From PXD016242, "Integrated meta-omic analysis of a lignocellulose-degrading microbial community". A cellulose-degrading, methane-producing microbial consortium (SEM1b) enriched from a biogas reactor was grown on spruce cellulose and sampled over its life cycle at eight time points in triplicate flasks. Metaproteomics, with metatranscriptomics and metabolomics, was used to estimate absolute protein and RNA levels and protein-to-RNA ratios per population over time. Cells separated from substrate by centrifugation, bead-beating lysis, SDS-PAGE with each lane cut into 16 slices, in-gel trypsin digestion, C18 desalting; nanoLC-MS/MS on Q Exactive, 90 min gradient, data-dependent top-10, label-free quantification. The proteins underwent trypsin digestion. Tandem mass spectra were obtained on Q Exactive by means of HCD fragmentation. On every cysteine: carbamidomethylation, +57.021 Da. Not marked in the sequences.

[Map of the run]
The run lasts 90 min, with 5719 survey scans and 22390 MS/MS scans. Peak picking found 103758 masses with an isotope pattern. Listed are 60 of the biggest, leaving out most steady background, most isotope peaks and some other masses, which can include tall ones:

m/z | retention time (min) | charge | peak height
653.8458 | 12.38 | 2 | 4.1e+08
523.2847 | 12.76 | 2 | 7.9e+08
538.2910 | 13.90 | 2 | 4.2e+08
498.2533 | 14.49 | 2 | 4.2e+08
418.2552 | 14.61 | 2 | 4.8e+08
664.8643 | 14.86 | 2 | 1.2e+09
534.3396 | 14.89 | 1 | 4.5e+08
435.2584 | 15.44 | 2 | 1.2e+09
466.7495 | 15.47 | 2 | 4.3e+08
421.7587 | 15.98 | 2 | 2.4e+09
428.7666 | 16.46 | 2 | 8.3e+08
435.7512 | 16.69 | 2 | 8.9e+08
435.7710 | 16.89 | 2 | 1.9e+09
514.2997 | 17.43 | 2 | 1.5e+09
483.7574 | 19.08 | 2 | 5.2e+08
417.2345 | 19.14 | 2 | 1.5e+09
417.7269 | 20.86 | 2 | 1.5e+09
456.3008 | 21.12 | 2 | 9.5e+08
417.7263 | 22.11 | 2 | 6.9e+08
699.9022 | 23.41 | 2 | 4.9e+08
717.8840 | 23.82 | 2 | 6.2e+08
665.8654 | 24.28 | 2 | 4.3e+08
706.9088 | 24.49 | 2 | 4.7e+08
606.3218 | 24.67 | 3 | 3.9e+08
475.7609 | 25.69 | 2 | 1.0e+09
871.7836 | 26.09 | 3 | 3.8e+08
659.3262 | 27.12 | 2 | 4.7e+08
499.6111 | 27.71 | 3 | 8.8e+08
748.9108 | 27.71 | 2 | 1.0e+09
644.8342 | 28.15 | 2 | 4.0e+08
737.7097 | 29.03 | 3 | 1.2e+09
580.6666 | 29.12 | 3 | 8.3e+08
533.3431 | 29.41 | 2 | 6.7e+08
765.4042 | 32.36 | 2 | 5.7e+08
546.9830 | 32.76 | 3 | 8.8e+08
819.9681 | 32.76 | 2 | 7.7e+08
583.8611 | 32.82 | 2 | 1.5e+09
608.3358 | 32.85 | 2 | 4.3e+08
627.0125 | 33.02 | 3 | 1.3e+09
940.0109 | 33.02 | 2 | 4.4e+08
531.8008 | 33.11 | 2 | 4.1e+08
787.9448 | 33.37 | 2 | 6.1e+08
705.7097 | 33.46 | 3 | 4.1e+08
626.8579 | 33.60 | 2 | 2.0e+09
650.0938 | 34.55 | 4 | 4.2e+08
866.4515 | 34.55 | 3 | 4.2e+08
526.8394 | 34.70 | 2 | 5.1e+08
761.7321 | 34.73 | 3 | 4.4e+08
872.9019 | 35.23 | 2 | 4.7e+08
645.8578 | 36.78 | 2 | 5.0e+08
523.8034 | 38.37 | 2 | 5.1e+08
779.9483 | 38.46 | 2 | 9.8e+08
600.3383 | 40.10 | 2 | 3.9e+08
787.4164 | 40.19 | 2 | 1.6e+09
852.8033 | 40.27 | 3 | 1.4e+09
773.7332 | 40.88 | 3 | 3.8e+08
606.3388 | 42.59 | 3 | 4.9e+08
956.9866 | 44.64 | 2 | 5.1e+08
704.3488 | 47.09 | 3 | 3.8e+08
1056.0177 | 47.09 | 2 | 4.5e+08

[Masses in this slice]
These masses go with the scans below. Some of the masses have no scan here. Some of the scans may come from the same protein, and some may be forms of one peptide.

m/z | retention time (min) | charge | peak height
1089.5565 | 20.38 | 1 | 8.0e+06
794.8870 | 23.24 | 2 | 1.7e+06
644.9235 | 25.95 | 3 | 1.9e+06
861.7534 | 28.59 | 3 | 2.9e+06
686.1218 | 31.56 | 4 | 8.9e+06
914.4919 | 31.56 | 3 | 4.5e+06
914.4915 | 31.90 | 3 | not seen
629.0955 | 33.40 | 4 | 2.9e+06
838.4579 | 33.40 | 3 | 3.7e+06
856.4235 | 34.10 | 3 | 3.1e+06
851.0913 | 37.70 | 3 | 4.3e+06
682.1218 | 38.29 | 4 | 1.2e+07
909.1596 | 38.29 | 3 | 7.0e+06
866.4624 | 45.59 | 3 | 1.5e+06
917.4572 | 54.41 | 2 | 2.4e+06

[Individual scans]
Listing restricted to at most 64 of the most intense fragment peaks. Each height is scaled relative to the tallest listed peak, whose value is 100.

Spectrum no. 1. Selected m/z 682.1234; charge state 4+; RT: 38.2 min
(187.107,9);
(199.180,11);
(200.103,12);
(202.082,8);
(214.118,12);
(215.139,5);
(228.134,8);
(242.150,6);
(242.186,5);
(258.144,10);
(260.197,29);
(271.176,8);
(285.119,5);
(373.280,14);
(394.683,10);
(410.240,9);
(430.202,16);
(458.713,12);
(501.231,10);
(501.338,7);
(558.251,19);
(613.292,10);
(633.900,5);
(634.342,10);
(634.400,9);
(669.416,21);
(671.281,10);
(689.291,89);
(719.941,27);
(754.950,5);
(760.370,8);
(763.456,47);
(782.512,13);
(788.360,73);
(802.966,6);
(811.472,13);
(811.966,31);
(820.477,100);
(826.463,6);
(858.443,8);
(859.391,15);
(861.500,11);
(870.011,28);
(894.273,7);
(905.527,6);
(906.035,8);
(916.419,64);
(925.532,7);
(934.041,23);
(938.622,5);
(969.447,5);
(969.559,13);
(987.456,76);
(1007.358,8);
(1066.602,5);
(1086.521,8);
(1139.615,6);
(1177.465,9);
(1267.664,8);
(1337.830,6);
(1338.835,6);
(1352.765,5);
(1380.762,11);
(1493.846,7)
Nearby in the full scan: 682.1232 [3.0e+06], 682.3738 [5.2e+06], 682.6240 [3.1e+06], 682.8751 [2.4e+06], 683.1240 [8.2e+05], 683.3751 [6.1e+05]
Interpretation: KGEADGMVAGAVNSTANTLRPALQILK
Confidence: 0.99
From: Phosphate acetyltransferase (pta, O52593, Acetivibrio thermocellus)
Fragment annotation:
(187.107,9) = ?;
(199.180,11) = ?;
(200.103,12) = internal AGA;
(202.082,8) = internal NS;
(214.118,12) = internal VN;
(215.139,5) = internal TL;
(228.134,8) = internal VAG;
(242.150,6) = internal LQ;
(242.186,5) = y2-H2O;
(258.144,10) = ?;
(260.197,29) = y2;
(271.176,8) = ?;
(285.119,5) = ?;
(373.280,14) = y3;
(394.683,10) = b8²⁺;
(410.240,9) = internal PALQ;
(430.202,16) = b9²⁺;
(458.713,12) = b10²⁺;
(501.231,10) = b5;
(501.338,7) = y4;
(558.251,19) = b6;
(613.292,10) = ?;
(633.900,5) = y11²⁺;
(634.342,10) = ?;
(634.400,9) = ?;
(669.416,21) = y12²⁺;
(671.281,10) = b7-H2O;
(689.291,89) = b7;
(719.941,27) = y13²⁺;
(754.950,5) = ?;
(760.370,8) = a8;
(763.456,47) = y14²⁺;
(782.512,13) = y7;
(788.360,73) = b8;
(802.966,6) = ?;
(811.472,13) = y15-H2O²⁺;
(811.966,31) = y15-NH3²⁺;
(820.477,100) = y15²⁺;
(826.463,6) = ?;
(858.443,8) = ?;
(859.391,15) = b9;
(861.500,11) = y16-NH3²⁺;
(870.011,28) = y16²⁺;
(894.273,7) = ?;
(905.527,6) = y17²⁺;
(906.035,8) = y17²⁺ 13C;
(916.419,64) = b10;
(925.532,7) = y18-NH3²⁺;
(934.041,23) = y18²⁺;
(938.622,5) = y8;
(969.447,5) = b11-H2O;
(969.559,13) = y19²⁺;
(987.456,76) = b11;
(1007.358,8) = ?;
(1066.602,5) = ?;
(1086.521,8) = b12;
(1139.615,6) = ?;
(1177.465,9) = ?;
(1267.664,8) = ?;
(1337.830,6) = y12;
(1338.835,6) = y12 13C;
(1352.765,5) = ?;
(1380.762,11) = ?;
(1493.846,7) = ?

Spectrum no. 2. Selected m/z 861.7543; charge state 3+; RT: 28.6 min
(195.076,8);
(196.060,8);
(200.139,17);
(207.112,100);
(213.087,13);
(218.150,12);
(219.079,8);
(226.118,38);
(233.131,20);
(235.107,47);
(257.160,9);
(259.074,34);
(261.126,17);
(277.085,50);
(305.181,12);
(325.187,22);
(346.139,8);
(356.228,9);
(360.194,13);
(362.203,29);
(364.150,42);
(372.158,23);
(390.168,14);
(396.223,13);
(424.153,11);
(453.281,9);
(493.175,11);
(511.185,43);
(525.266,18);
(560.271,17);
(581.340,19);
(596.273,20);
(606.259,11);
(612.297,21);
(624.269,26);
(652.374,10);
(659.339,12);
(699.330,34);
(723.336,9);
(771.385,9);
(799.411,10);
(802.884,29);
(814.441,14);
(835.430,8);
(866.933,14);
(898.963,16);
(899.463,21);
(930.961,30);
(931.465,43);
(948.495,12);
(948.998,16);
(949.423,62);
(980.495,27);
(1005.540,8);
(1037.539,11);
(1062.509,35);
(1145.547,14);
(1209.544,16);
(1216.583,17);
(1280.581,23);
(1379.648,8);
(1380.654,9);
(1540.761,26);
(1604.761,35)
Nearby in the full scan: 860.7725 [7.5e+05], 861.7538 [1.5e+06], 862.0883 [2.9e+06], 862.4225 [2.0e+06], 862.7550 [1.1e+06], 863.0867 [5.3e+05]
Interpretation: SFEM[Oxidation]LVGAKPQVAM[Oxidation]LSYSSYGSAK
Confidence: 0.99
From: Phosphate acetyltransferase (pta, O52593, Acetivibrio thermocellus)
Fragment annotation:
(195.076,8) = ?;
(196.060,8) = ?;
(200.139,17) = y2-H2O;
(207.112,100) = a2;
(213.087,13) = ?;
(218.150,12) = y2;
(219.079,8) = internal AM[Oxidation];
(226.118,38) = internal PQ;
(233.131,20) = internal M[Oxidation]L-CO;
(235.107,47) = b2;
(257.160,9) = internal GAK;
(259.074,34) = internal EM[Oxidation]-H2O;
(261.126,17) = internal M[Oxidation]L;
(277.085,50) = internal EM[Oxidation];
(305.181,12) = y3;
(325.187,22) = internal PQV;
(346.139,8) = b3-H2O;
(356.228,9) = internal VGAK;
(360.194,13) = internal M[Oxidation]LV;
(362.203,29) = y4;
(364.150,42) = b3;
(372.158,23) = internal EM[Oxidation]L-H2O;
(390.168,14) = internal EM[Oxidation]L;
(396.223,13) = internal PQVA;
(424.153,11) = internal FEM[Oxidation];
(453.281,9) = internal KPQV;
(493.175,11) = b4-H2O;
(511.185,43) = b4;
(525.266,18) = y5;
(560.271,17) = b5-CH4SO;
(581.340,19) = ?;
(596.273,20) = y11-H2O²⁺;
(606.259,11) = b5-H2O;
(612.297,21) = y6;
(624.269,26) = b5;
(652.374,10) = ?;
(659.339,12) = b6-CH4SO;
(699.330,34) = y7;
(723.336,9) = b6;
(771.385,9) = ?;
(799.411,10) = ?;
(802.884,29) = y15²⁺;
(814.441,14) = ?;
(835.430,8) = ?;
(866.933,14) = y16²⁺;
(898.963,16) = y18-CH4SO²⁺;
(899.463,21) = y18-CH4SO²⁺ 13C;
(930.961,30) = y18²⁺;
(931.465,43) = y18²⁺ 13C;
(948.495,12) = y19-CH4SO²⁺;
(948.998,16) = y19-CH4SO²⁺ 13C;
(949.423,62) = y9;
(980.495,27) = y19²⁺;
(1005.540,8) = ?;
(1037.539,11) = ?;
(1062.509,35) = y10;
(1145.547,14) = y11-CH4SO;
(1209.544,16) = y11;
(1216.583,17) = y12-CH4SO;
(1280.581,23) = y12;
(1379.648,8) = y13;
(1380.654,9) = y13 13C;
(1540.761,26) = y15-CH4SO;
(1604.761,35) = y15

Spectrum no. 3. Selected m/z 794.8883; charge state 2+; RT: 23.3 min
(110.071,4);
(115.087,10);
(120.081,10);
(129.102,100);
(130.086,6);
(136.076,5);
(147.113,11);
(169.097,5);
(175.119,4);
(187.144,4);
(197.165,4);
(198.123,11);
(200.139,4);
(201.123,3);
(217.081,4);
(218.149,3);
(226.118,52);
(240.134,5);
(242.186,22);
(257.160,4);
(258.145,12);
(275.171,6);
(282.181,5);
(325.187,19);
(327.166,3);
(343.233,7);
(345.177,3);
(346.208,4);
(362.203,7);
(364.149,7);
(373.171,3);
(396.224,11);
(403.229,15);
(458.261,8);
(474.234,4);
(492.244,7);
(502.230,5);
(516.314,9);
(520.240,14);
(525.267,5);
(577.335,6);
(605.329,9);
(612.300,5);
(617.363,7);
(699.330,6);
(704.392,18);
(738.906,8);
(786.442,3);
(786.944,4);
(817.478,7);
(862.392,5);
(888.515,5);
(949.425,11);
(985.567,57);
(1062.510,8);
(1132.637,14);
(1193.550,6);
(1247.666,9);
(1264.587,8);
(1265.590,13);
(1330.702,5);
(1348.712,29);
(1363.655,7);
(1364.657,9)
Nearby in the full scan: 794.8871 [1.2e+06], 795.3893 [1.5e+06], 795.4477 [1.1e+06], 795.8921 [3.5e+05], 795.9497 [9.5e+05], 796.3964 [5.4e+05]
Relative to scan 2, the neutral mass is about 994.48 Da lighter. Shared peaks include that scan's y2, y4, y5, y6, y7, y9 and y10.
Interpretation: PQVAMLSYSSYGSAK
Confidence: 0.98
From: Phosphate acetyltransferase (pta, O52593, Acetivibrio thermocellus)
Fragment annotation:
(110.071,4) = ?;
(115.087,10) = ?;
(120.081,10) = ?;
(129.102,100) = y1-H2O;
(130.086,6) = y1-NH3;
(136.076,5) = immonium Y;
(147.113,11) = y1;
(169.097,5) = ?;
(175.119,4) = ?;
(187.144,4) = ?;
(197.165,4) = ?;
(198.123,11) = a2;
(200.139,4) = y2-H2O;
(201.123,3) = y2-NH3;
(217.081,4) = ?;
(218.149,3) = y2;
(226.118,52) = b2;
(240.134,5) = ?;
(242.186,22) = ?;
(257.160,4) = ?;
(258.145,12) = ?;
(275.171,6) = ?;
(282.181,5) = ?;
(325.187,19) = b3;
(327.166,3) = ?;
(343.233,7) = ?;
(345.177,3) = y4-NH3;
(346.208,4) = ?;
(362.203,7) = y4;
(364.149,7) = ?;
(373.171,3) = ?;
(396.224,11) = b4;
(403.229,15) = ?;
(458.261,8) = ?;
(474.234,4) = ?;
(492.244,7) = ?;
(502.230,5) = ?;
(516.314,9) = ?;
(520.240,14) = ?;
(525.267,5) = y5;
(577.335,6) = ?;
(605.329,9) = ?;
(612.300,5) = y6;
(617.363,7) = ?;
(699.330,6) = y7;
(704.392,18) = ?;
(738.906,8) = ?;
(786.442,3) = ?;
(786.944,4) = ?;
(817.478,7) = ?;
(862.392,5) = y8;
(888.515,5) = ?;
(949.425,11) = y9;
(985.567,57) = ?;
(1062.510,8) = y10;
(1132.637,14) = ?;
(1193.550,6) = y11;
(1247.666,9) = ?;
(1264.587,8) = y12;
(1265.590,13) = y12 13C;
(1330.702,5) = ?;
(1348.712,29) = ?;
(1363.655,7) = y13;
(1364.657,9) = y13 13C

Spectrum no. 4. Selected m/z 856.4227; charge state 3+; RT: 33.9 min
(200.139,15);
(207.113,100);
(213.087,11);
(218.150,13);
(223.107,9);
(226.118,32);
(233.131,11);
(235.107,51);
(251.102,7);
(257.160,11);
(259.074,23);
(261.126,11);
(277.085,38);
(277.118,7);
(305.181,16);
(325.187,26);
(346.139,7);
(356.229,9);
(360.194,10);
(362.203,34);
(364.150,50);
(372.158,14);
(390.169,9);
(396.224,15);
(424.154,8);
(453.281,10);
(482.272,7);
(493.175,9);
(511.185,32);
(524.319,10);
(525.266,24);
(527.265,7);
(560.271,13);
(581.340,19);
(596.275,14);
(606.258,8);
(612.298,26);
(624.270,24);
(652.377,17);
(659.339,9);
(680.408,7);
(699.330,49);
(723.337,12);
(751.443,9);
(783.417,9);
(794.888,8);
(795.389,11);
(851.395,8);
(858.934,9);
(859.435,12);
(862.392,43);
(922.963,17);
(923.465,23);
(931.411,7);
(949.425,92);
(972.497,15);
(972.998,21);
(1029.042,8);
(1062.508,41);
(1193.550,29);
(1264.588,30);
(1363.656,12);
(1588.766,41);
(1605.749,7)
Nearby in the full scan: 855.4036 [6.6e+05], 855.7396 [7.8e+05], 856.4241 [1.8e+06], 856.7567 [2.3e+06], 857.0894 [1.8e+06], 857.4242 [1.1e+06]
Compared with scan 2, this peptide measures about 15.99 Da lighter. The peaks in common include that scan's y2, y3, y4, y5, y6, y7, y9 and y10. Shifted by that mass, divided by the ion's charge: that scan's y11 to 1193.55, y12 to 1264.59, y13 to 1363.66, y15 to 1588.77, y15²⁺ to 794.89.
Interpretation: SFEM[Oxidation]LVGAKPQVAMLSYSSYGSAK
Confidence: 0.99
From: Phosphate acetyltransferase (pta, O52593, Acetivibrio thermocellus)
Fragment annotation:
(200.139,15) = y2-H2O;
(207.113,100) = a2;
(213.087,11) = ?;
(218.150,13) = y2;
(223.107,9) = internal SY-CO;
(226.118,32) = internal PQ;
(233.131,11) = internal M[Oxidation]L-CO;
(235.107,51) = b2;
(251.102,7) = internal SY;
(257.160,11) = internal GAK;
(259.074,23) = internal EM[Oxidation]-H2O;
(261.126,11) = internal M[Oxidation]L;
(277.085,38) = internal EM[Oxidation];
(277.118,7) = internal FE;
(305.181,16) = y3;
(325.187,26) = internal PQV;
(346.139,7) = b3-H2O;
(356.229,9) = internal VGAK;
(360.194,10) = internal M[Oxidation]LV;
(362.203,34) = y4;
(364.150,50) = b3;
(372.158,14) = internal EM[Oxidation]L-H2O;
(390.169,9) = internal EM[Oxidation]L;
(396.224,15) = internal PQVA;
(424.154,8) = internal FEM[Oxidation];
(453.281,10) = internal KPQV;
(482.272,7) = ?;
(493.175,9) = b4-H2O;
(511.185,32) = b4;
(524.319,10) = ?;
(525.266,24) = y5;
(527.265,7) = internal PQVAM;
(560.271,13) = b5-CH4SO;
(581.340,19) = ?;
(596.275,14) = a5;
(606.258,8) = b5-H2O;
(612.298,26) = y6;
(624.270,24) = b5;
(652.377,17) = ?;
(659.339,9) = b6-CH4SO;
(680.408,7) = ?;
(699.330,49) = y7;
(723.337,12) = b6;
(751.443,9) = ?;
(783.417,9) = ?;
(794.888,8) = y15²⁺;
(795.389,11) = y15²⁺ 13C;
(851.395,8) = b8;
(858.934,9) = y16²⁺;
(859.435,12) = y16²⁺ 13C;
(862.392,43) = y8;
(922.963,17) = y18²⁺;
(923.465,23) = y18²⁺ 13C;
(931.411,7) = y9-H2O;
(949.425,92) = y9;
(972.497,15) = y19²⁺;
(972.998,21) = y19²⁺ 13C;
(1029.042,8) = y20²⁺;
(1062.508,41) = y10;
(1193.550,29) = y11;
(1264.588,30) = y12;
(1363.656,12) = y13;
(1588.766,41) = y15;
(1605.749,7) = ?

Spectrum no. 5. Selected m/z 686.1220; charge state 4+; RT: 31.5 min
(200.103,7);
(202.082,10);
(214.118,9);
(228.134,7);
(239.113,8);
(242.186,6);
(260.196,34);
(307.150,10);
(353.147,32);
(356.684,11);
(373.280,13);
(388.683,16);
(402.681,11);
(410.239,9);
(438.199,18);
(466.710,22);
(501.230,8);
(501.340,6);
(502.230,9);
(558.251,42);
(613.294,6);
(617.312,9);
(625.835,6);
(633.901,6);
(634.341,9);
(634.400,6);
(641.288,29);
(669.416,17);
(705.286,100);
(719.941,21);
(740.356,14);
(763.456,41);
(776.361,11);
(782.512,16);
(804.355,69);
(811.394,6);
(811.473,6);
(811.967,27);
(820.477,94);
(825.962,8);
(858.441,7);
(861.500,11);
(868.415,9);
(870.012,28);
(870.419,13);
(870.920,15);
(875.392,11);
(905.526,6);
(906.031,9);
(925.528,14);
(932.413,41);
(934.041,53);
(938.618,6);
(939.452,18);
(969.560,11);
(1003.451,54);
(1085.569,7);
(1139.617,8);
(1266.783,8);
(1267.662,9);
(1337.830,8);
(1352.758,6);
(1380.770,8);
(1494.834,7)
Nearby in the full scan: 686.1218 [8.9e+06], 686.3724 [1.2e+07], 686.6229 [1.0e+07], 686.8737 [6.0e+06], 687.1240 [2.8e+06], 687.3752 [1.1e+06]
Relative to scan 1, the neutral mass is about 15.99 Da heavier. The peaks in common include scan 1's y12²⁺, y13²⁺, y14²⁺, y15²⁺, y16²⁺, y17²⁺, y18²⁺ and y19²⁺. Shifted by that mass, divided by the ion's charge: that scan's b7 to 705.29, b8 to 804.36, b8²⁺ to 402.68, b9 to 875.39, b9²⁺ to 438.20.
Interpretation: KGEADGM[Oxidation]VAGAVNSTANTLRPALQILK
Confidence: 0.99
From: Phosphate acetyltransferase (pta, O52593, Acetivibrio thermocellus)
Fragment annotation:
(200.103,7) = internal AGA;
(202.082,10) = internal NS;
(214.118,9) = internal VN;
(228.134,7) = internal VAG;
(239.113,8) = ?;
(242.186,6) = y2-H2O;
(260.196,34) = y2;
(307.150,10) = ?;
(353.147,32) = b7²⁺;
(356.684,11) = ?;
(373.280,13) = y3;
(388.683,16) = ?;
(402.681,11) = b8²⁺;
(410.239,9) = internal PALQ;
(438.199,18) = b9²⁺;
(466.710,22) = b10²⁺;
(501.230,8) = b5;
(501.340,6) = y4;
(502.230,9) = b11²⁺;
(558.251,42) = b6;
(613.294,6) = ?;
(617.312,9) = ?;
(625.835,6) = ?;
(633.901,6) = y11²⁺;
(634.341,9) = ?;
(634.400,6) = y11²⁺ 13C;
(641.288,29) = b7-CH4SO;
(669.416,17) = y12²⁺;
(705.286,100) = b7;
(719.941,21) = y13²⁺;
(740.356,14) = b8-CH4SO;
(763.456,41) = y14²⁺;
(776.361,11) = a8;
(782.512,16) = y7;
(804.355,69) = b8;
(811.394,6) = b9-CH4SO;
(811.473,6) = y15-H2O²⁺;
(811.967,27) = y15-NH3²⁺;
(820.477,94) = y15²⁺;
(825.962,8) = ?;
(858.441,7) = ?;
(861.500,11) = y16-NH3²⁺;
(868.415,9) = b10-CH4SO;
(870.012,28) = y16²⁺;
(870.419,13) = ?;
(870.920,15) = ?;
(875.392,11) = b9;
(905.526,6) = y17²⁺;
(906.031,9) = y17²⁺ 13C;
(925.528,14) = y18-NH3²⁺;
(932.413,41) = b10;
(934.041,53) = y18²⁺;
(938.618,6) = y8;
(939.452,18) = b11-CH4SO;
(969.560,11) = y19²⁺;
(1003.451,54) = b11;
(1085.569,7) = ?;
(1139.617,8) = ?;
(1266.783,8) = y11;
(1267.662,9) = ?;
(1337.830,8) = y12;
(1352.758,6) = ?;
(1380.770,8) = ?;
(1494.834,7) = ?

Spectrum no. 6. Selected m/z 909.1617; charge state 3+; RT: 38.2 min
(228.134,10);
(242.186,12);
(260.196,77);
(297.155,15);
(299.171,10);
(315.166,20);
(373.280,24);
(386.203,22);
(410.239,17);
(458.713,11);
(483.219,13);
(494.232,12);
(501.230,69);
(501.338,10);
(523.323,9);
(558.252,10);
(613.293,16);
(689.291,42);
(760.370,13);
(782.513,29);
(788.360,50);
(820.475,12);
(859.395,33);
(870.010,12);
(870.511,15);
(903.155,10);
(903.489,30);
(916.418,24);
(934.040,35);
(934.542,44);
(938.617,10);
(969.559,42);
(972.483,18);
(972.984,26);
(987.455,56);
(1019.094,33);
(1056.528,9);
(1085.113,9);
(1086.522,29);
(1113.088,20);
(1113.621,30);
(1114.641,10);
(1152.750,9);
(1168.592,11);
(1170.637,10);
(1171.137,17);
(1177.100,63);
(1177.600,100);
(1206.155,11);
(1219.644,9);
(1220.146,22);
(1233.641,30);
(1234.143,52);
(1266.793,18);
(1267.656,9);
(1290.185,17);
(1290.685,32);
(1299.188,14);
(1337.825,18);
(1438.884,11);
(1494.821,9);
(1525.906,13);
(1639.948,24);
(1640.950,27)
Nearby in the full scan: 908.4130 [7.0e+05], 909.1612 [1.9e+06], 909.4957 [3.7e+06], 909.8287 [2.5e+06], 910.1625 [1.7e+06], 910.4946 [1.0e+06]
The same neutral mass as scan 1, at another charge and at about the same time. The peaks in common include that scan's y4, y7, y8, y12, y15²⁺, y16²⁺, y18²⁺ and y19²⁺.
Interpretation: KGEADGMVAGAVNSTANTLRPALQILK
Confidence: 0.99
From: Phosphate acetyltransferase (pta, O52593, Acetivibrio thermocellus)
Fragment annotation:
(228.134,10) = internal VAG;
(242.186,12) = y2-H2O;
(260.196,77) = y2;
(297.155,15) = b3-H2O;
(299.171,10) = internal VAGA;
(315.166,20) = b3;
(373.280,24) = y3;
(386.203,22) = b4;
(410.239,17) = internal PALQ;
(458.713,11) = b10²⁺;
(483.219,13) = b5-H2O;
(494.232,12) = b11²⁺;
(501.230,69) = b5;
(501.338,10) = y4;
(523.323,9) = internal PALQI;
(558.252,10) = b6;
(613.293,16) = ?;
(689.291,42) = b7;
(760.370,13) = a8;
(782.513,29) = y7;
(788.360,50) = b8;
(820.475,12) = y15²⁺;
(859.395,33) = b9;
(870.010,12) = y16²⁺;
(870.511,15) = y16²⁺ 13C;
(903.155,10) = parent-H2O³⁺;
(903.489,30) = parent-NH3³⁺;
(916.418,24) = b10;
(934.040,35) = y18²⁺;
(934.542,44) = y18²⁺ 13C;
(938.617,10) = y8;
(969.559,42) = y19²⁺;
(972.483,18) = b20²⁺;
(972.984,26) = b20²⁺ 13C;
(987.455,56) = b11;
(1019.094,33) = y20²⁺;
(1056.528,9) = b22²⁺;
(1085.113,9) = ?;
(1086.522,29) = b12;
(1113.088,20) = ?;
(1113.621,30) = ?;
(1114.641,10) = ?;
(1152.750,9) = y10;
(1168.592,11) = b24-NH3²⁺;
(1170.637,10) = y23²⁺;
(1171.137,17) = y23²⁺ 13C;
(1177.100,63) = b24²⁺;
(1177.600,100) = b24²⁺ 13C;
(1206.155,11) = y24²⁺;
(1219.644,9) = ?;
(1220.146,22) = ?;
(1233.641,30) = b25²⁺;
(1234.143,52) = b25²⁺ 13C;
(1266.793,18) = y11;
(1267.656,9) = ?;
(1290.185,17) = b26²⁺;
(1290.685,32) = y26-NH3²⁺;
(1299.188,14) = y26²⁺;
(1337.825,18) = y12;
(1438.884,11) = y13;
(1494.821,9) = ?;
(1525.906,13) = y14;
(1639.948,24) = y15;
(1640.950,27) = y15 13C

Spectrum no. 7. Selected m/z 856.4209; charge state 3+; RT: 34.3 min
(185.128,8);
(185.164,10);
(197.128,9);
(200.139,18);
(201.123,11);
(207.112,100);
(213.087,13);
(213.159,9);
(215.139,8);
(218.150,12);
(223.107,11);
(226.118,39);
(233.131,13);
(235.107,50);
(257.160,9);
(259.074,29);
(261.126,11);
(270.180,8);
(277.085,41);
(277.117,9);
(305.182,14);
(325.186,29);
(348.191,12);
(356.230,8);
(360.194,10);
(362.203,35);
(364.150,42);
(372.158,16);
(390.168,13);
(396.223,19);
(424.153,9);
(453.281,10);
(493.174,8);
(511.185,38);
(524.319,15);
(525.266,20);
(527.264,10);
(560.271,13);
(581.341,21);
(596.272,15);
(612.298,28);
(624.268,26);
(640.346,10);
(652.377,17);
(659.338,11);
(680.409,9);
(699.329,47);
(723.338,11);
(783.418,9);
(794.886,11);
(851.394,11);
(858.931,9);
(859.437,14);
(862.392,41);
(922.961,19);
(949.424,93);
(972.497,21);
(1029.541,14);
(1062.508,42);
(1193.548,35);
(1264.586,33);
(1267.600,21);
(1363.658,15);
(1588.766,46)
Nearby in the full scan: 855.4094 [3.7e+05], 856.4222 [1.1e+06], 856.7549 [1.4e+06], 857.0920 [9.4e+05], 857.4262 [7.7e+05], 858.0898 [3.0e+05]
Same precursor as scan 4 and at about the same time. The peaks in common include that scan's y11, y12, y13, y15, y15²⁺, y16²⁺, y18²⁺ and y19²⁺.
Interpretation: SFEM[Oxidation]LVGAKPQVAMLSYSSYGSAK
Confidence: 0.99
From: Phosphate acetyltransferase (pta, O52593, Acetivibrio thermocellus)
Fragment annotation:
(185.128,8) = ?;
(185.164,10) = internal LV-CO;
(197.128,9) = ?;
(200.139,18) = y2-H2O;
(201.123,11) = y2-NH3;
(207.112,100) = a2;
(213.087,13) = ?;
(213.159,9) = internal LV;
(215.139,8) = ?;
(218.150,12) = y2;
(223.107,11) = ?;
(226.118,39) = internal PQ;
(233.131,13) = internal M[Oxidation]L-CO;
(235.107,50) = b2;
(257.160,9) = internal GAK;
(259.074,29) = internal EM[Oxidation]-H2O;
(261.126,11) = internal M[Oxidation]L;
(270.180,8) = internal LVG;
(277.085,41) = internal EM[Oxidation];
(277.117,9) = internal FE;
(305.182,14) = y3;
(325.186,29) = internal PQV;
(348.191,12) = ?;
(356.230,8) = internal VGAK;
(360.194,10) = internal M[Oxidation]LV;
(362.203,35) = y4;
(364.150,42) = b3;
(372.158,16) = internal EM[Oxidation]L-H2O;
(390.168,13) = internal EM[Oxidation]L;
(396.223,19) = internal PQVA;
(424.153,9) = internal FEM[Oxidation];
(453.281,10) = internal KPQV;
(493.174,8) = b4-H2O;
(511.185,38) = b4;
(524.319,15) = ?;
(525.266,20) = y5;
(527.264,10) = internal PQVAM;
(560.271,13) = b5-CH4SO;
(581.341,21) = ?;
(596.272,15) = a5;
(612.298,28) = y6;
(624.268,26) = b5;
(640.346,10) = internal PQVAML;
(652.377,17) = ?;
(659.338,11) = b6-CH4SO;
(680.409,9) = ?;
(699.329,47) = y7;
(723.338,11) = b6;
(783.418,9) = ?;
(794.886,11) = y15²⁺;
(851.394,11) = b8;
(858.931,9) = y16²⁺;
(859.437,14) = y16²⁺ 13C;
(862.392,41) = y8;
(922.961,19) = y18²⁺;
(949.424,93) = y9;
(972.497,21) = y19²⁺;
(1029.541,14) = ?;
(1062.508,42) = y10;
(1193.548,35) = y11;
(1264.586,33) = y12;
(1267.600,21) = ?;
(1363.658,15) = y13;
(1588.766,46) = y15

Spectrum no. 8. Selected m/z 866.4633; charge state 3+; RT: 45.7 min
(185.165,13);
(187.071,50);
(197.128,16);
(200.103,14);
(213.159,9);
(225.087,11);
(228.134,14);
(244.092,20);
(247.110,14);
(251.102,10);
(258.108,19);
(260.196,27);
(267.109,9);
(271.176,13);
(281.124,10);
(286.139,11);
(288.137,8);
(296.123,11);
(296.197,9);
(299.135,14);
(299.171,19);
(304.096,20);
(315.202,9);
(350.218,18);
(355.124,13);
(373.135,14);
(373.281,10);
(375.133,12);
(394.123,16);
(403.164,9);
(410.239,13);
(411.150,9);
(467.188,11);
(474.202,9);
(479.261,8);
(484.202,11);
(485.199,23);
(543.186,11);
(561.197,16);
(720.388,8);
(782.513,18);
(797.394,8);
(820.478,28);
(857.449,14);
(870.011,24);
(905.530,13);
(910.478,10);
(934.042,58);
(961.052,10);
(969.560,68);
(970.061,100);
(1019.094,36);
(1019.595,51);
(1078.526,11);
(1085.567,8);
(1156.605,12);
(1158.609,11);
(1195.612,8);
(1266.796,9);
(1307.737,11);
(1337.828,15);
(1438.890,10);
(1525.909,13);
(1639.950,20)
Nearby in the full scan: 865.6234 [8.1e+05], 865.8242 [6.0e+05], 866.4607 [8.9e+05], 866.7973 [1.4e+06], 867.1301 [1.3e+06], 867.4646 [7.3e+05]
Against scan 6, the neutral mass is about 128.10 Da lighter. Shared peaks include that scan's y12, y14, y15, y15²⁺, y16²⁺, y18²⁺, y19²⁺ and y20²⁺. Moved by the same mass: that scan's b3 to 187.07 (b2 here), b4 to 258.11 (b3 here), b5 to 373.14 (b4 here), b7 to 561.20 (b6 here).
Interpretation: GEADGMVAGAVNSTANTLRPALQILK
Confidence: 0.99
From: Phosphate acetyltransferase (pta, O52593, Acetivibrio thermocellus)
Fragment annotation:
(185.165,13) = ?;
(187.071,50) = b2;
(197.128,16) = ?;
(200.103,14) = internal AGA;
(213.159,9) = ?;
(225.087,11) = ?;
(228.134,14) = internal VAG;
(244.092,20) = internal ADG;
(247.110,14) = ?;
(251.102,10) = ?;
(258.108,19) = b3;
(260.196,27) = y2;
(267.109,9) = ?;
(271.176,13) = ?;
(281.124,10) = ?;
(286.139,11) = ?;
(288.137,8) = internal GMV;
(296.123,11) = ?;
(296.197,9) = ?;
(299.135,14) = ?;
(299.171,19) = internal VAGA;
(304.096,20) = internal DGM;
(315.202,9) = ?;
(350.218,18) = ?;
(355.124,13) = b4-H2O;
(373.135,14) = b4;
(373.281,10) = y3;
(375.133,12) = internal ADGM;
(394.123,16) = ?;
(403.164,9) = internal DGMV;
(410.239,13) = internal PALQ;
(411.150,9) = ?;
(467.188,11) = ?;
(474.202,9) = ?;
(479.261,8) = ?;
(484.202,11) = ?;
(485.199,23) = ?;
(543.186,11) = b6-H2O;
(561.197,16) = b6;
(720.388,8) = ?;
(782.513,18) = y7;
(797.394,8) = ?;
(820.478,28) = y15²⁺;
(857.449,14) = ?;
(870.011,24) = y16²⁺;
(905.530,13) = y17²⁺;
(910.478,10) = ?;
(934.042,58) = y18²⁺;
(961.052,10) = y19-NH3²⁺;
(969.560,68) = y19²⁺;
(970.061,100) = y19²⁺ 13C;
(1019.094,36) = y20²⁺;
(1019.595,51) = y20²⁺ 13C;
(1078.526,11) = ?;
(1085.567,8) = ?;
(1156.605,12) = ?;
(1158.609,11) = ?;
(1195.612,8) = ?;
(1266.796,9) = y11;
(1307.737,11) = ?;
(1337.828,15) = y12;
(1438.890,10) = ?;
(1525.909,13) = y14;
(1639.950,20) = y15

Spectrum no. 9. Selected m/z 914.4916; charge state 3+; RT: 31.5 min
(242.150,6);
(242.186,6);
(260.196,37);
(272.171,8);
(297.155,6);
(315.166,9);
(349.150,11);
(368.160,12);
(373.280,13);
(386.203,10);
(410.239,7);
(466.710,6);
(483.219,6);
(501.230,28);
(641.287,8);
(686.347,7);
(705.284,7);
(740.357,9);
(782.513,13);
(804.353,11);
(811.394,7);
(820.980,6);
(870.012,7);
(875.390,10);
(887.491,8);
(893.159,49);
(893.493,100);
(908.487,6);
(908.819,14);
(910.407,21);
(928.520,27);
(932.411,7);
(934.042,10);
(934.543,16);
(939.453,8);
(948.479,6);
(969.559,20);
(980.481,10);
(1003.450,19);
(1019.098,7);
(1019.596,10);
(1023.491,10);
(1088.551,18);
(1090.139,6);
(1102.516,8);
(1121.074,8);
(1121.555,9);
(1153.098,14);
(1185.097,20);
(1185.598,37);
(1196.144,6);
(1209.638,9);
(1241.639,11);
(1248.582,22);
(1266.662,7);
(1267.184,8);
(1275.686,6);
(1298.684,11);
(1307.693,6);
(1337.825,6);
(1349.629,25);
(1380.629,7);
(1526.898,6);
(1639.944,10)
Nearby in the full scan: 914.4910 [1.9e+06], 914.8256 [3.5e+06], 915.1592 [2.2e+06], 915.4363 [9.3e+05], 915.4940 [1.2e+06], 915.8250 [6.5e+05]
The same neutral mass as scan 5, at another charge and at about the same time. The peaks in common include that scan's b11, y2, y3, y7, y12, y16²⁺, y18²⁺ and y19²⁺.
Interpretation: KGEADGM[Oxidation]VAGAVNSTANTLRPALQILK
Confidence: 0.99
From: Phosphate acetyltransferase (pta, O52593, Acetivibrio thermocellus)
Fragment annotation:
(242.150,6) = ?;
(242.186,6) = y2-H2O;
(260.196,37) = y2;
(272.171,8) = ?;
(297.155,6) = b3-H2O;
(315.166,9) = b3;
(349.150,11) = ?;
(368.160,12) = ?;
(373.280,13) = y3;
(386.203,10) = b4;
(410.239,7) = internal PALQ;
(466.710,6) = b10²⁺;
(483.219,6) = b5-H2O;
(501.230,28) = b5;
(641.287,8) = b7-CH4SO;
(686.347,7) = ?;
(705.284,7) = b7;
(740.357,9) = b8-CH4SO;
(782.513,13) = y7;
(804.353,11) = b8;
(811.394,7) = b9-CH4SO;
(820.980,6) = ?;
(870.012,7) = y16²⁺;
(875.390,10) = b9;
(887.491,8) = ?;
(893.159,49) = parent-CH4SO³⁺;
(893.493,100) = parent-CH4SO³⁺ 13C;
(908.487,6) = parent-H2O³⁺;
(908.819,14) = parent-NH3³⁺;
(910.407,21) = ?;
(928.520,27) = ?;
(932.411,7) = b10;
(934.042,10) = y18²⁺;
(934.543,16) = y18²⁺ 13C;
(939.453,8) = b11-CH4SO;
(948.479,6) = ?;
(969.559,20) = y19²⁺;
(980.481,10) = b20²⁺;
(1003.450,19) = b11;
(1019.098,7) = y20²⁺;
(1019.596,10) = y20²⁺ 13C;
(1023.491,10) = ?;
(1088.551,18) = ?;
(1090.139,6) = ?;
(1102.516,8) = b12;
(1121.074,8) = b23²⁺;
(1121.555,9) = ?;
(1153.098,14) = ?;
(1185.097,20) = b24²⁺;
(1185.598,37) = b24²⁺ 13C;
(1196.144,6) = ?;
(1209.638,9) = ?;
(1241.639,11) = b25²⁺;
(1248.582,22) = ?;
(1266.662,7) = ?;
(1267.184,8) = ?;
(1275.686,6) = ?;
(1298.684,11) = ?;
(1307.693,6) = ?;
(1337.825,6) = y12;
(1349.629,25) = ?;
(1380.629,7) = ?;
(1526.898,6) = ?;
(1639.944,10) = y15

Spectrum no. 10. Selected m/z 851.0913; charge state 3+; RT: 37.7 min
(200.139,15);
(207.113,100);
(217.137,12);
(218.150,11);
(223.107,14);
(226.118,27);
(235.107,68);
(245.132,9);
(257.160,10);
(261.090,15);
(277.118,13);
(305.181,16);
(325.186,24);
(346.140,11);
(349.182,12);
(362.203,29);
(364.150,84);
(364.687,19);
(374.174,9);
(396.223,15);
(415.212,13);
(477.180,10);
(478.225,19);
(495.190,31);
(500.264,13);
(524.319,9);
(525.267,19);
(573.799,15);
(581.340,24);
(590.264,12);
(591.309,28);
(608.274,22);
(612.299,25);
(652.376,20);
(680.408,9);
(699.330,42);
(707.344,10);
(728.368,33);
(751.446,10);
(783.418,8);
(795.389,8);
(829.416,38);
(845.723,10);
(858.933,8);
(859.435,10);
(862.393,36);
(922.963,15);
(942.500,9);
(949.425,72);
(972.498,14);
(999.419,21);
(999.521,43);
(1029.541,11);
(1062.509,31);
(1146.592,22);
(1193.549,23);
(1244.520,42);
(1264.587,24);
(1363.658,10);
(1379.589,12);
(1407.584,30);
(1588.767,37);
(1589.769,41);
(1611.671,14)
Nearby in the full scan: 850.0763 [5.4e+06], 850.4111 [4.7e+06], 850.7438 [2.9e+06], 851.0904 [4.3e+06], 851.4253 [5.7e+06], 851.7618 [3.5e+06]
Compared with scan 7, the neutral mass is about 15.99 Da lighter. Shared peaks include scan 7's y10, y11, y12, y13, y15, y16²⁺, y18²⁺ and y19²⁺. Moved by the same mass: that scan's b4 to 495.19, b5 to 608.27, b6 to 707.34.
Interpretation: SFEMLVGAKPQVAMLSYSSYGSAK
Confidence: 0.99
From: Phosphate acetyltransferase (pta, O52593, Acetivibrio thermocellus)
Fragment annotation:
(200.139,15) = y2-H2O;
(207.113,100) = a2;
(217.137,12) = internal ML-CO;
(218.150,11) = y2;
(223.107,14) = ?;
(226.118,27) = internal PQ;
(235.107,68) = b2;
(245.132,9) = internal ML;
(257.160,10) = internal GAK;
(261.090,15) = internal EM;
(277.118,13) = internal FE;
(305.181,16) = y3;
(325.186,24) = internal PQV;
(346.140,11) = b3-H2O;
(349.182,12) = ?;
(362.203,29) = y4;
(364.150,84) = b3;
(364.687,19) = ?;
(374.174,9) = internal EML;
(396.223,15) = internal PQVA;
(415.212,13) = ?;
(477.180,10) = b4-H2O;
(478.225,19) = ?;
(495.190,31) = b4;
(500.264,13) = ?;
(524.319,9) = ?;
(525.267,19) = y5;
(573.799,15) = ?;
(581.340,24) = ?;
(590.264,12) = b5-H2O;
(591.309,28) = ?;
(608.274,22) = b5;
(612.299,25) = y6;
(652.376,20) = ?;
(680.408,9) = ?;
(699.330,42) = y7;
(707.344,10) = b6;
(728.368,33) = ?;
(751.446,10) = ?;
(783.418,8) = ?;
(795.389,8) = ?;
(829.416,38) = ?;
(845.723,10) = ?;
(858.933,8) = y16²⁺;
(859.435,10) = y16²⁺ 13C;
(862.393,36) = y8;
(922.963,15) = y18²⁺;
(942.500,9) = ?;
(949.425,72) = y9;
(972.498,14) = y19²⁺;
(999.419,21) = ?;
(999.521,43) = ?;
(1029.541,11) = ?;
(1062.509,31) = y10;
(1146.592,22) = ?;
(1193.549,23) = y11;
(1244.520,42) = ?;
(1264.587,24) = y12;
(1363.658,10) = y13;
(1379.589,12) = ?;
(1407.584,30) = ?;
(1588.767,37) = y15;
(1589.769,41) = y15 13C;
(1611.671,14) = ?

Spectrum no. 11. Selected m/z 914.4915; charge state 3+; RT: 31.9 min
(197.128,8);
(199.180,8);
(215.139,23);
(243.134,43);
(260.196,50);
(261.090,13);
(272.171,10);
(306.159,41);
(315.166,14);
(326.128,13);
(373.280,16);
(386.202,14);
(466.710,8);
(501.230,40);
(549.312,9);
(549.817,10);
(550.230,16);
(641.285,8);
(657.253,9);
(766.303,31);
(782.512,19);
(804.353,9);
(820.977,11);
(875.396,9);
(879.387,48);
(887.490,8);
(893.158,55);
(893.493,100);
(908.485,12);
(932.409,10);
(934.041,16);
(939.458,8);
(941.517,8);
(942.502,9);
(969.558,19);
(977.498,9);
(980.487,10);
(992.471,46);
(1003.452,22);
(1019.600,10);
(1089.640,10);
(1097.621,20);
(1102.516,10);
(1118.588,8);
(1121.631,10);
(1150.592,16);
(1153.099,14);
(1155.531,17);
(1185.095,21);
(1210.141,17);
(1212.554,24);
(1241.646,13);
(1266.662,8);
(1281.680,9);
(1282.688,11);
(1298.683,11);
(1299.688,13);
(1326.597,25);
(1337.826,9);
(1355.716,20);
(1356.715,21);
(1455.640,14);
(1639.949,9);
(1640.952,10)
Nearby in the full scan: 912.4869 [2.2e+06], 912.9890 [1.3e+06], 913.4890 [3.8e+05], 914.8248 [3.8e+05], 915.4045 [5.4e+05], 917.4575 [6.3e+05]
Same precursor as scan 9 and at about the same time. Shared peaks include that scan's b25²⁺, y2, y3, y7, y12, y15, y18²⁺ and y19²⁺.
Interpretation: KGEADGM[Oxidation]VAGAVNSTANTLRPALQILK
Confidence: 0.90
From: Phosphate acetyltransferase (pta, O52593, Acetivibrio thermocellus)
Fragment annotation:
(197.128,8) = ?;
(199.180,8) = ?;
(215.139,23) = ?;
(243.134,43) = ?;
(260.196,50) = y2;
(261.090,13) = ?;
(272.171,10) = ?;
(306.159,41) = ?;
(315.166,14) = b3;
(326.128,13) = ?;
(373.280,16) = y3;
(386.202,14) = b4;
(466.710,8) = b10²⁺;
(501.230,40) = b5;
(549.312,9) = ?;
(549.817,10) = ?;
(550.230,16) = ?;
(641.285,8) = b7-CH4SO;
(657.253,9) = ?;
(766.303,31) = ?;
(782.512,19) = y7;
(804.353,9) = b8;
(820.977,11) = ?;
(875.396,9) = b9;
(879.387,48) = ?;
(887.490,8) = ?;
(893.158,55) = parent-CH4SO³⁺;
(893.493,100) = parent-CH4SO³⁺ 13C;
(908.485,12) = parent-H2O³⁺;
(932.409,10) = b10;
(934.041,16) = y18²⁺;
(939.458,8) = b11-CH4SO;
(941.517,8) = ?;
(942.502,9) = ?;
(969.558,19) = y19²⁺;
(977.498,9) = ?;
(980.487,10) = b20²⁺;
(992.471,46) = ?;
(1003.452,22) = b11;
(1019.600,10) = ?;
(1089.640,10) = ?;
(1097.621,20) = ?;
(1102.516,10) = b12;
(1118.588,8) = ?;
(1121.631,10) = ?;
(1150.592,16) = ?;
(1153.099,14) = ?;
(1155.531,17) = ?;
(1185.095,21) = b24²⁺;
(1210.141,17) = ?;
(1212.554,24) = ?;
(1241.646,13) = b25²⁺;
(1266.662,8) = ?;
(1281.680,9) = ?;
(1282.688,11) = ?;
(1298.683,11) = y26-NH3²⁺;
(1299.688,13) = ?;
(1326.597,25) = ?;
(1337.826,9) = y12;
(1355.716,20) = ?;
(1356.715,21) = ?;
(1455.640,14) = ?;
(1639.949,9) = y15;
(1640.952,10) = y15 13C

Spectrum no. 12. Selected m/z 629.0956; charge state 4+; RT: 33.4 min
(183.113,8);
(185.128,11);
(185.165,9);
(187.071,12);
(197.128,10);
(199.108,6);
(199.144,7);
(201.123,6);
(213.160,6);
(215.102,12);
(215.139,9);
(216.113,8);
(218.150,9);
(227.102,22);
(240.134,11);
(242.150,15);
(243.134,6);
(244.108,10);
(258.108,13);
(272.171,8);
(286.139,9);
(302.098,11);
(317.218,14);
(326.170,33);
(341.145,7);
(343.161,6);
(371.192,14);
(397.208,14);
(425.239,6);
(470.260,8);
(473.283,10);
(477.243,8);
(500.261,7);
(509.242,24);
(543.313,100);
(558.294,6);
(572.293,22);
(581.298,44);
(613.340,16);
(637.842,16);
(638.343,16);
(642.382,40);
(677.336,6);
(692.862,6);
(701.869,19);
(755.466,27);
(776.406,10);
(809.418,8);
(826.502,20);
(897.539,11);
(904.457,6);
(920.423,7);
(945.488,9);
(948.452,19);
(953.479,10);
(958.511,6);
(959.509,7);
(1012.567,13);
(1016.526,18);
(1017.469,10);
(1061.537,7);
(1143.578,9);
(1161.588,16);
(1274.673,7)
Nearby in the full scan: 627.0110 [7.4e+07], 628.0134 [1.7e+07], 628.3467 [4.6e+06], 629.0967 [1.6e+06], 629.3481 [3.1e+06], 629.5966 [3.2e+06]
Interpretation: EKAPHLAIDGELQVDAAIVPEVAK
Confidence: 0.90
From: Phosphate acetyltransferase (pta, O52593, Acetivibrio thermocellus)
Fragment annotation:
(183.113,8) = ?;
(185.128,11) = internal LA;
(185.165,9) = internal IV-CO;
(187.071,12) = internal GE;
(197.128,10) = internal VP;
(199.108,6) = internal PE-CO;
(199.144,7) = ?;
(201.123,6) = y2-NH3;
(213.160,6) = internal IV;
(215.102,12) = internal VD;
(215.139,9) = internal EL-CO;
(216.113,8) = ?;
(218.150,9) = y2;
(227.102,22) = internal PE;
(240.134,11) = b2-H2O;
(242.150,15) = internal LQ;
(243.134,6) = internal EL;
(244.108,10) = ?;
(258.108,13) = internal DAA;
(272.171,8) = ?;
(286.139,9) = internal IDG;
(302.098,11) = internal DGE;
(317.218,14) = y3;
(326.170,33) = internal VPE;
(341.145,7) = ?;
(343.161,6) = internal QVD;
(371.192,14) = internal ELQ;
(397.208,14) = internal PEVA;
(425.239,6) = internal VPEV;
(470.260,8) = internal ELQV;
(473.283,10) = ?;
(477.243,8) = ?;
(500.261,7) = ?;
(509.242,24) = ?;
(543.313,100) = y5;
(558.294,6) = ?;
(572.293,22) = b11-H2O²⁺;
(581.298,44) = b11²⁺;
(613.340,16) = ?;
(637.842,16) = b12²⁺;
(638.343,16) = b12²⁺ 13C;
(642.382,40) = y6;
(677.336,6) = ?;
(692.862,6) = b13-H2O²⁺;
(701.869,19) = b13²⁺;
(755.466,27) = y7;
(776.406,10) = ?;
(809.418,8) = ?;
(826.502,20) = y8;
(897.539,11) = y9;
(904.457,6) = ?;
(920.423,7) = ?;
(945.488,9) = ?;
(948.452,19) = ?;
(953.479,10) = ?;
(958.511,6) = ?;
(959.509,7) = ?;
(1012.567,13) = y10;
(1016.526,18) = ?;
(1017.469,10) = ?;
(1061.537,7) = ?;
(1143.578,9) = b11-H2O;
(1161.588,16) = b11;
(1274.673,7) = b12

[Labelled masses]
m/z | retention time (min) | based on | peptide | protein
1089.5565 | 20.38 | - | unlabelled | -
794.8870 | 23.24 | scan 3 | PQVAMLSYSSYGSAK | pta
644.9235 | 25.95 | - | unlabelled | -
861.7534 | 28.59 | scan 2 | SFEM[Oxidation]LVGAKPQVAM[Oxidation]LSYSSYGSAK | pta
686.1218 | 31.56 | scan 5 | KGEADGM[Oxidation]VAGAVNSTANTLRPALQILK | pta
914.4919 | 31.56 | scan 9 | KGEADGM[Oxidation]VAGAVNSTANTLRPALQILK | pta
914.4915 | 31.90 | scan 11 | KGEADGM[Oxidation]VAGAVNSTANTLRPALQILK | pta
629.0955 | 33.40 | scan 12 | EKAPHLAIDGELQVDAAIVPEVAK | pta
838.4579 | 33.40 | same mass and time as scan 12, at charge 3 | EKAPHLAIDGELQVDAAIVPEVAK | pta
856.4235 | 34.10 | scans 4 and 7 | SFEM[Oxidation]LVGAKPQVAMLSYSSYGSAK | pta
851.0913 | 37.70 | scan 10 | SFEMLVGAKPQVAMLSYSSYGSAK | pta
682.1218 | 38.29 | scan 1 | KGEADGMVAGAVNSTANTLRPALQILK | pta
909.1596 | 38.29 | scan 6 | KGEADGMVAGAVNSTANTLRPALQILK | pta
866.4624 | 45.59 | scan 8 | GEADGMVAGAVNSTANTLRPALQILK | pta
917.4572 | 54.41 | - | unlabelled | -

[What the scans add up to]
- Scans 1, 2, 3, 4, 5, 6, 7, 8, 9, 10, 11 and 12: 5 peptides of Phosphate acetyltransferase (pta, O52593, Acetivibrio thermocellus). These scans cover residues 113-139, 192-215 and 231-254 of its 332 residues.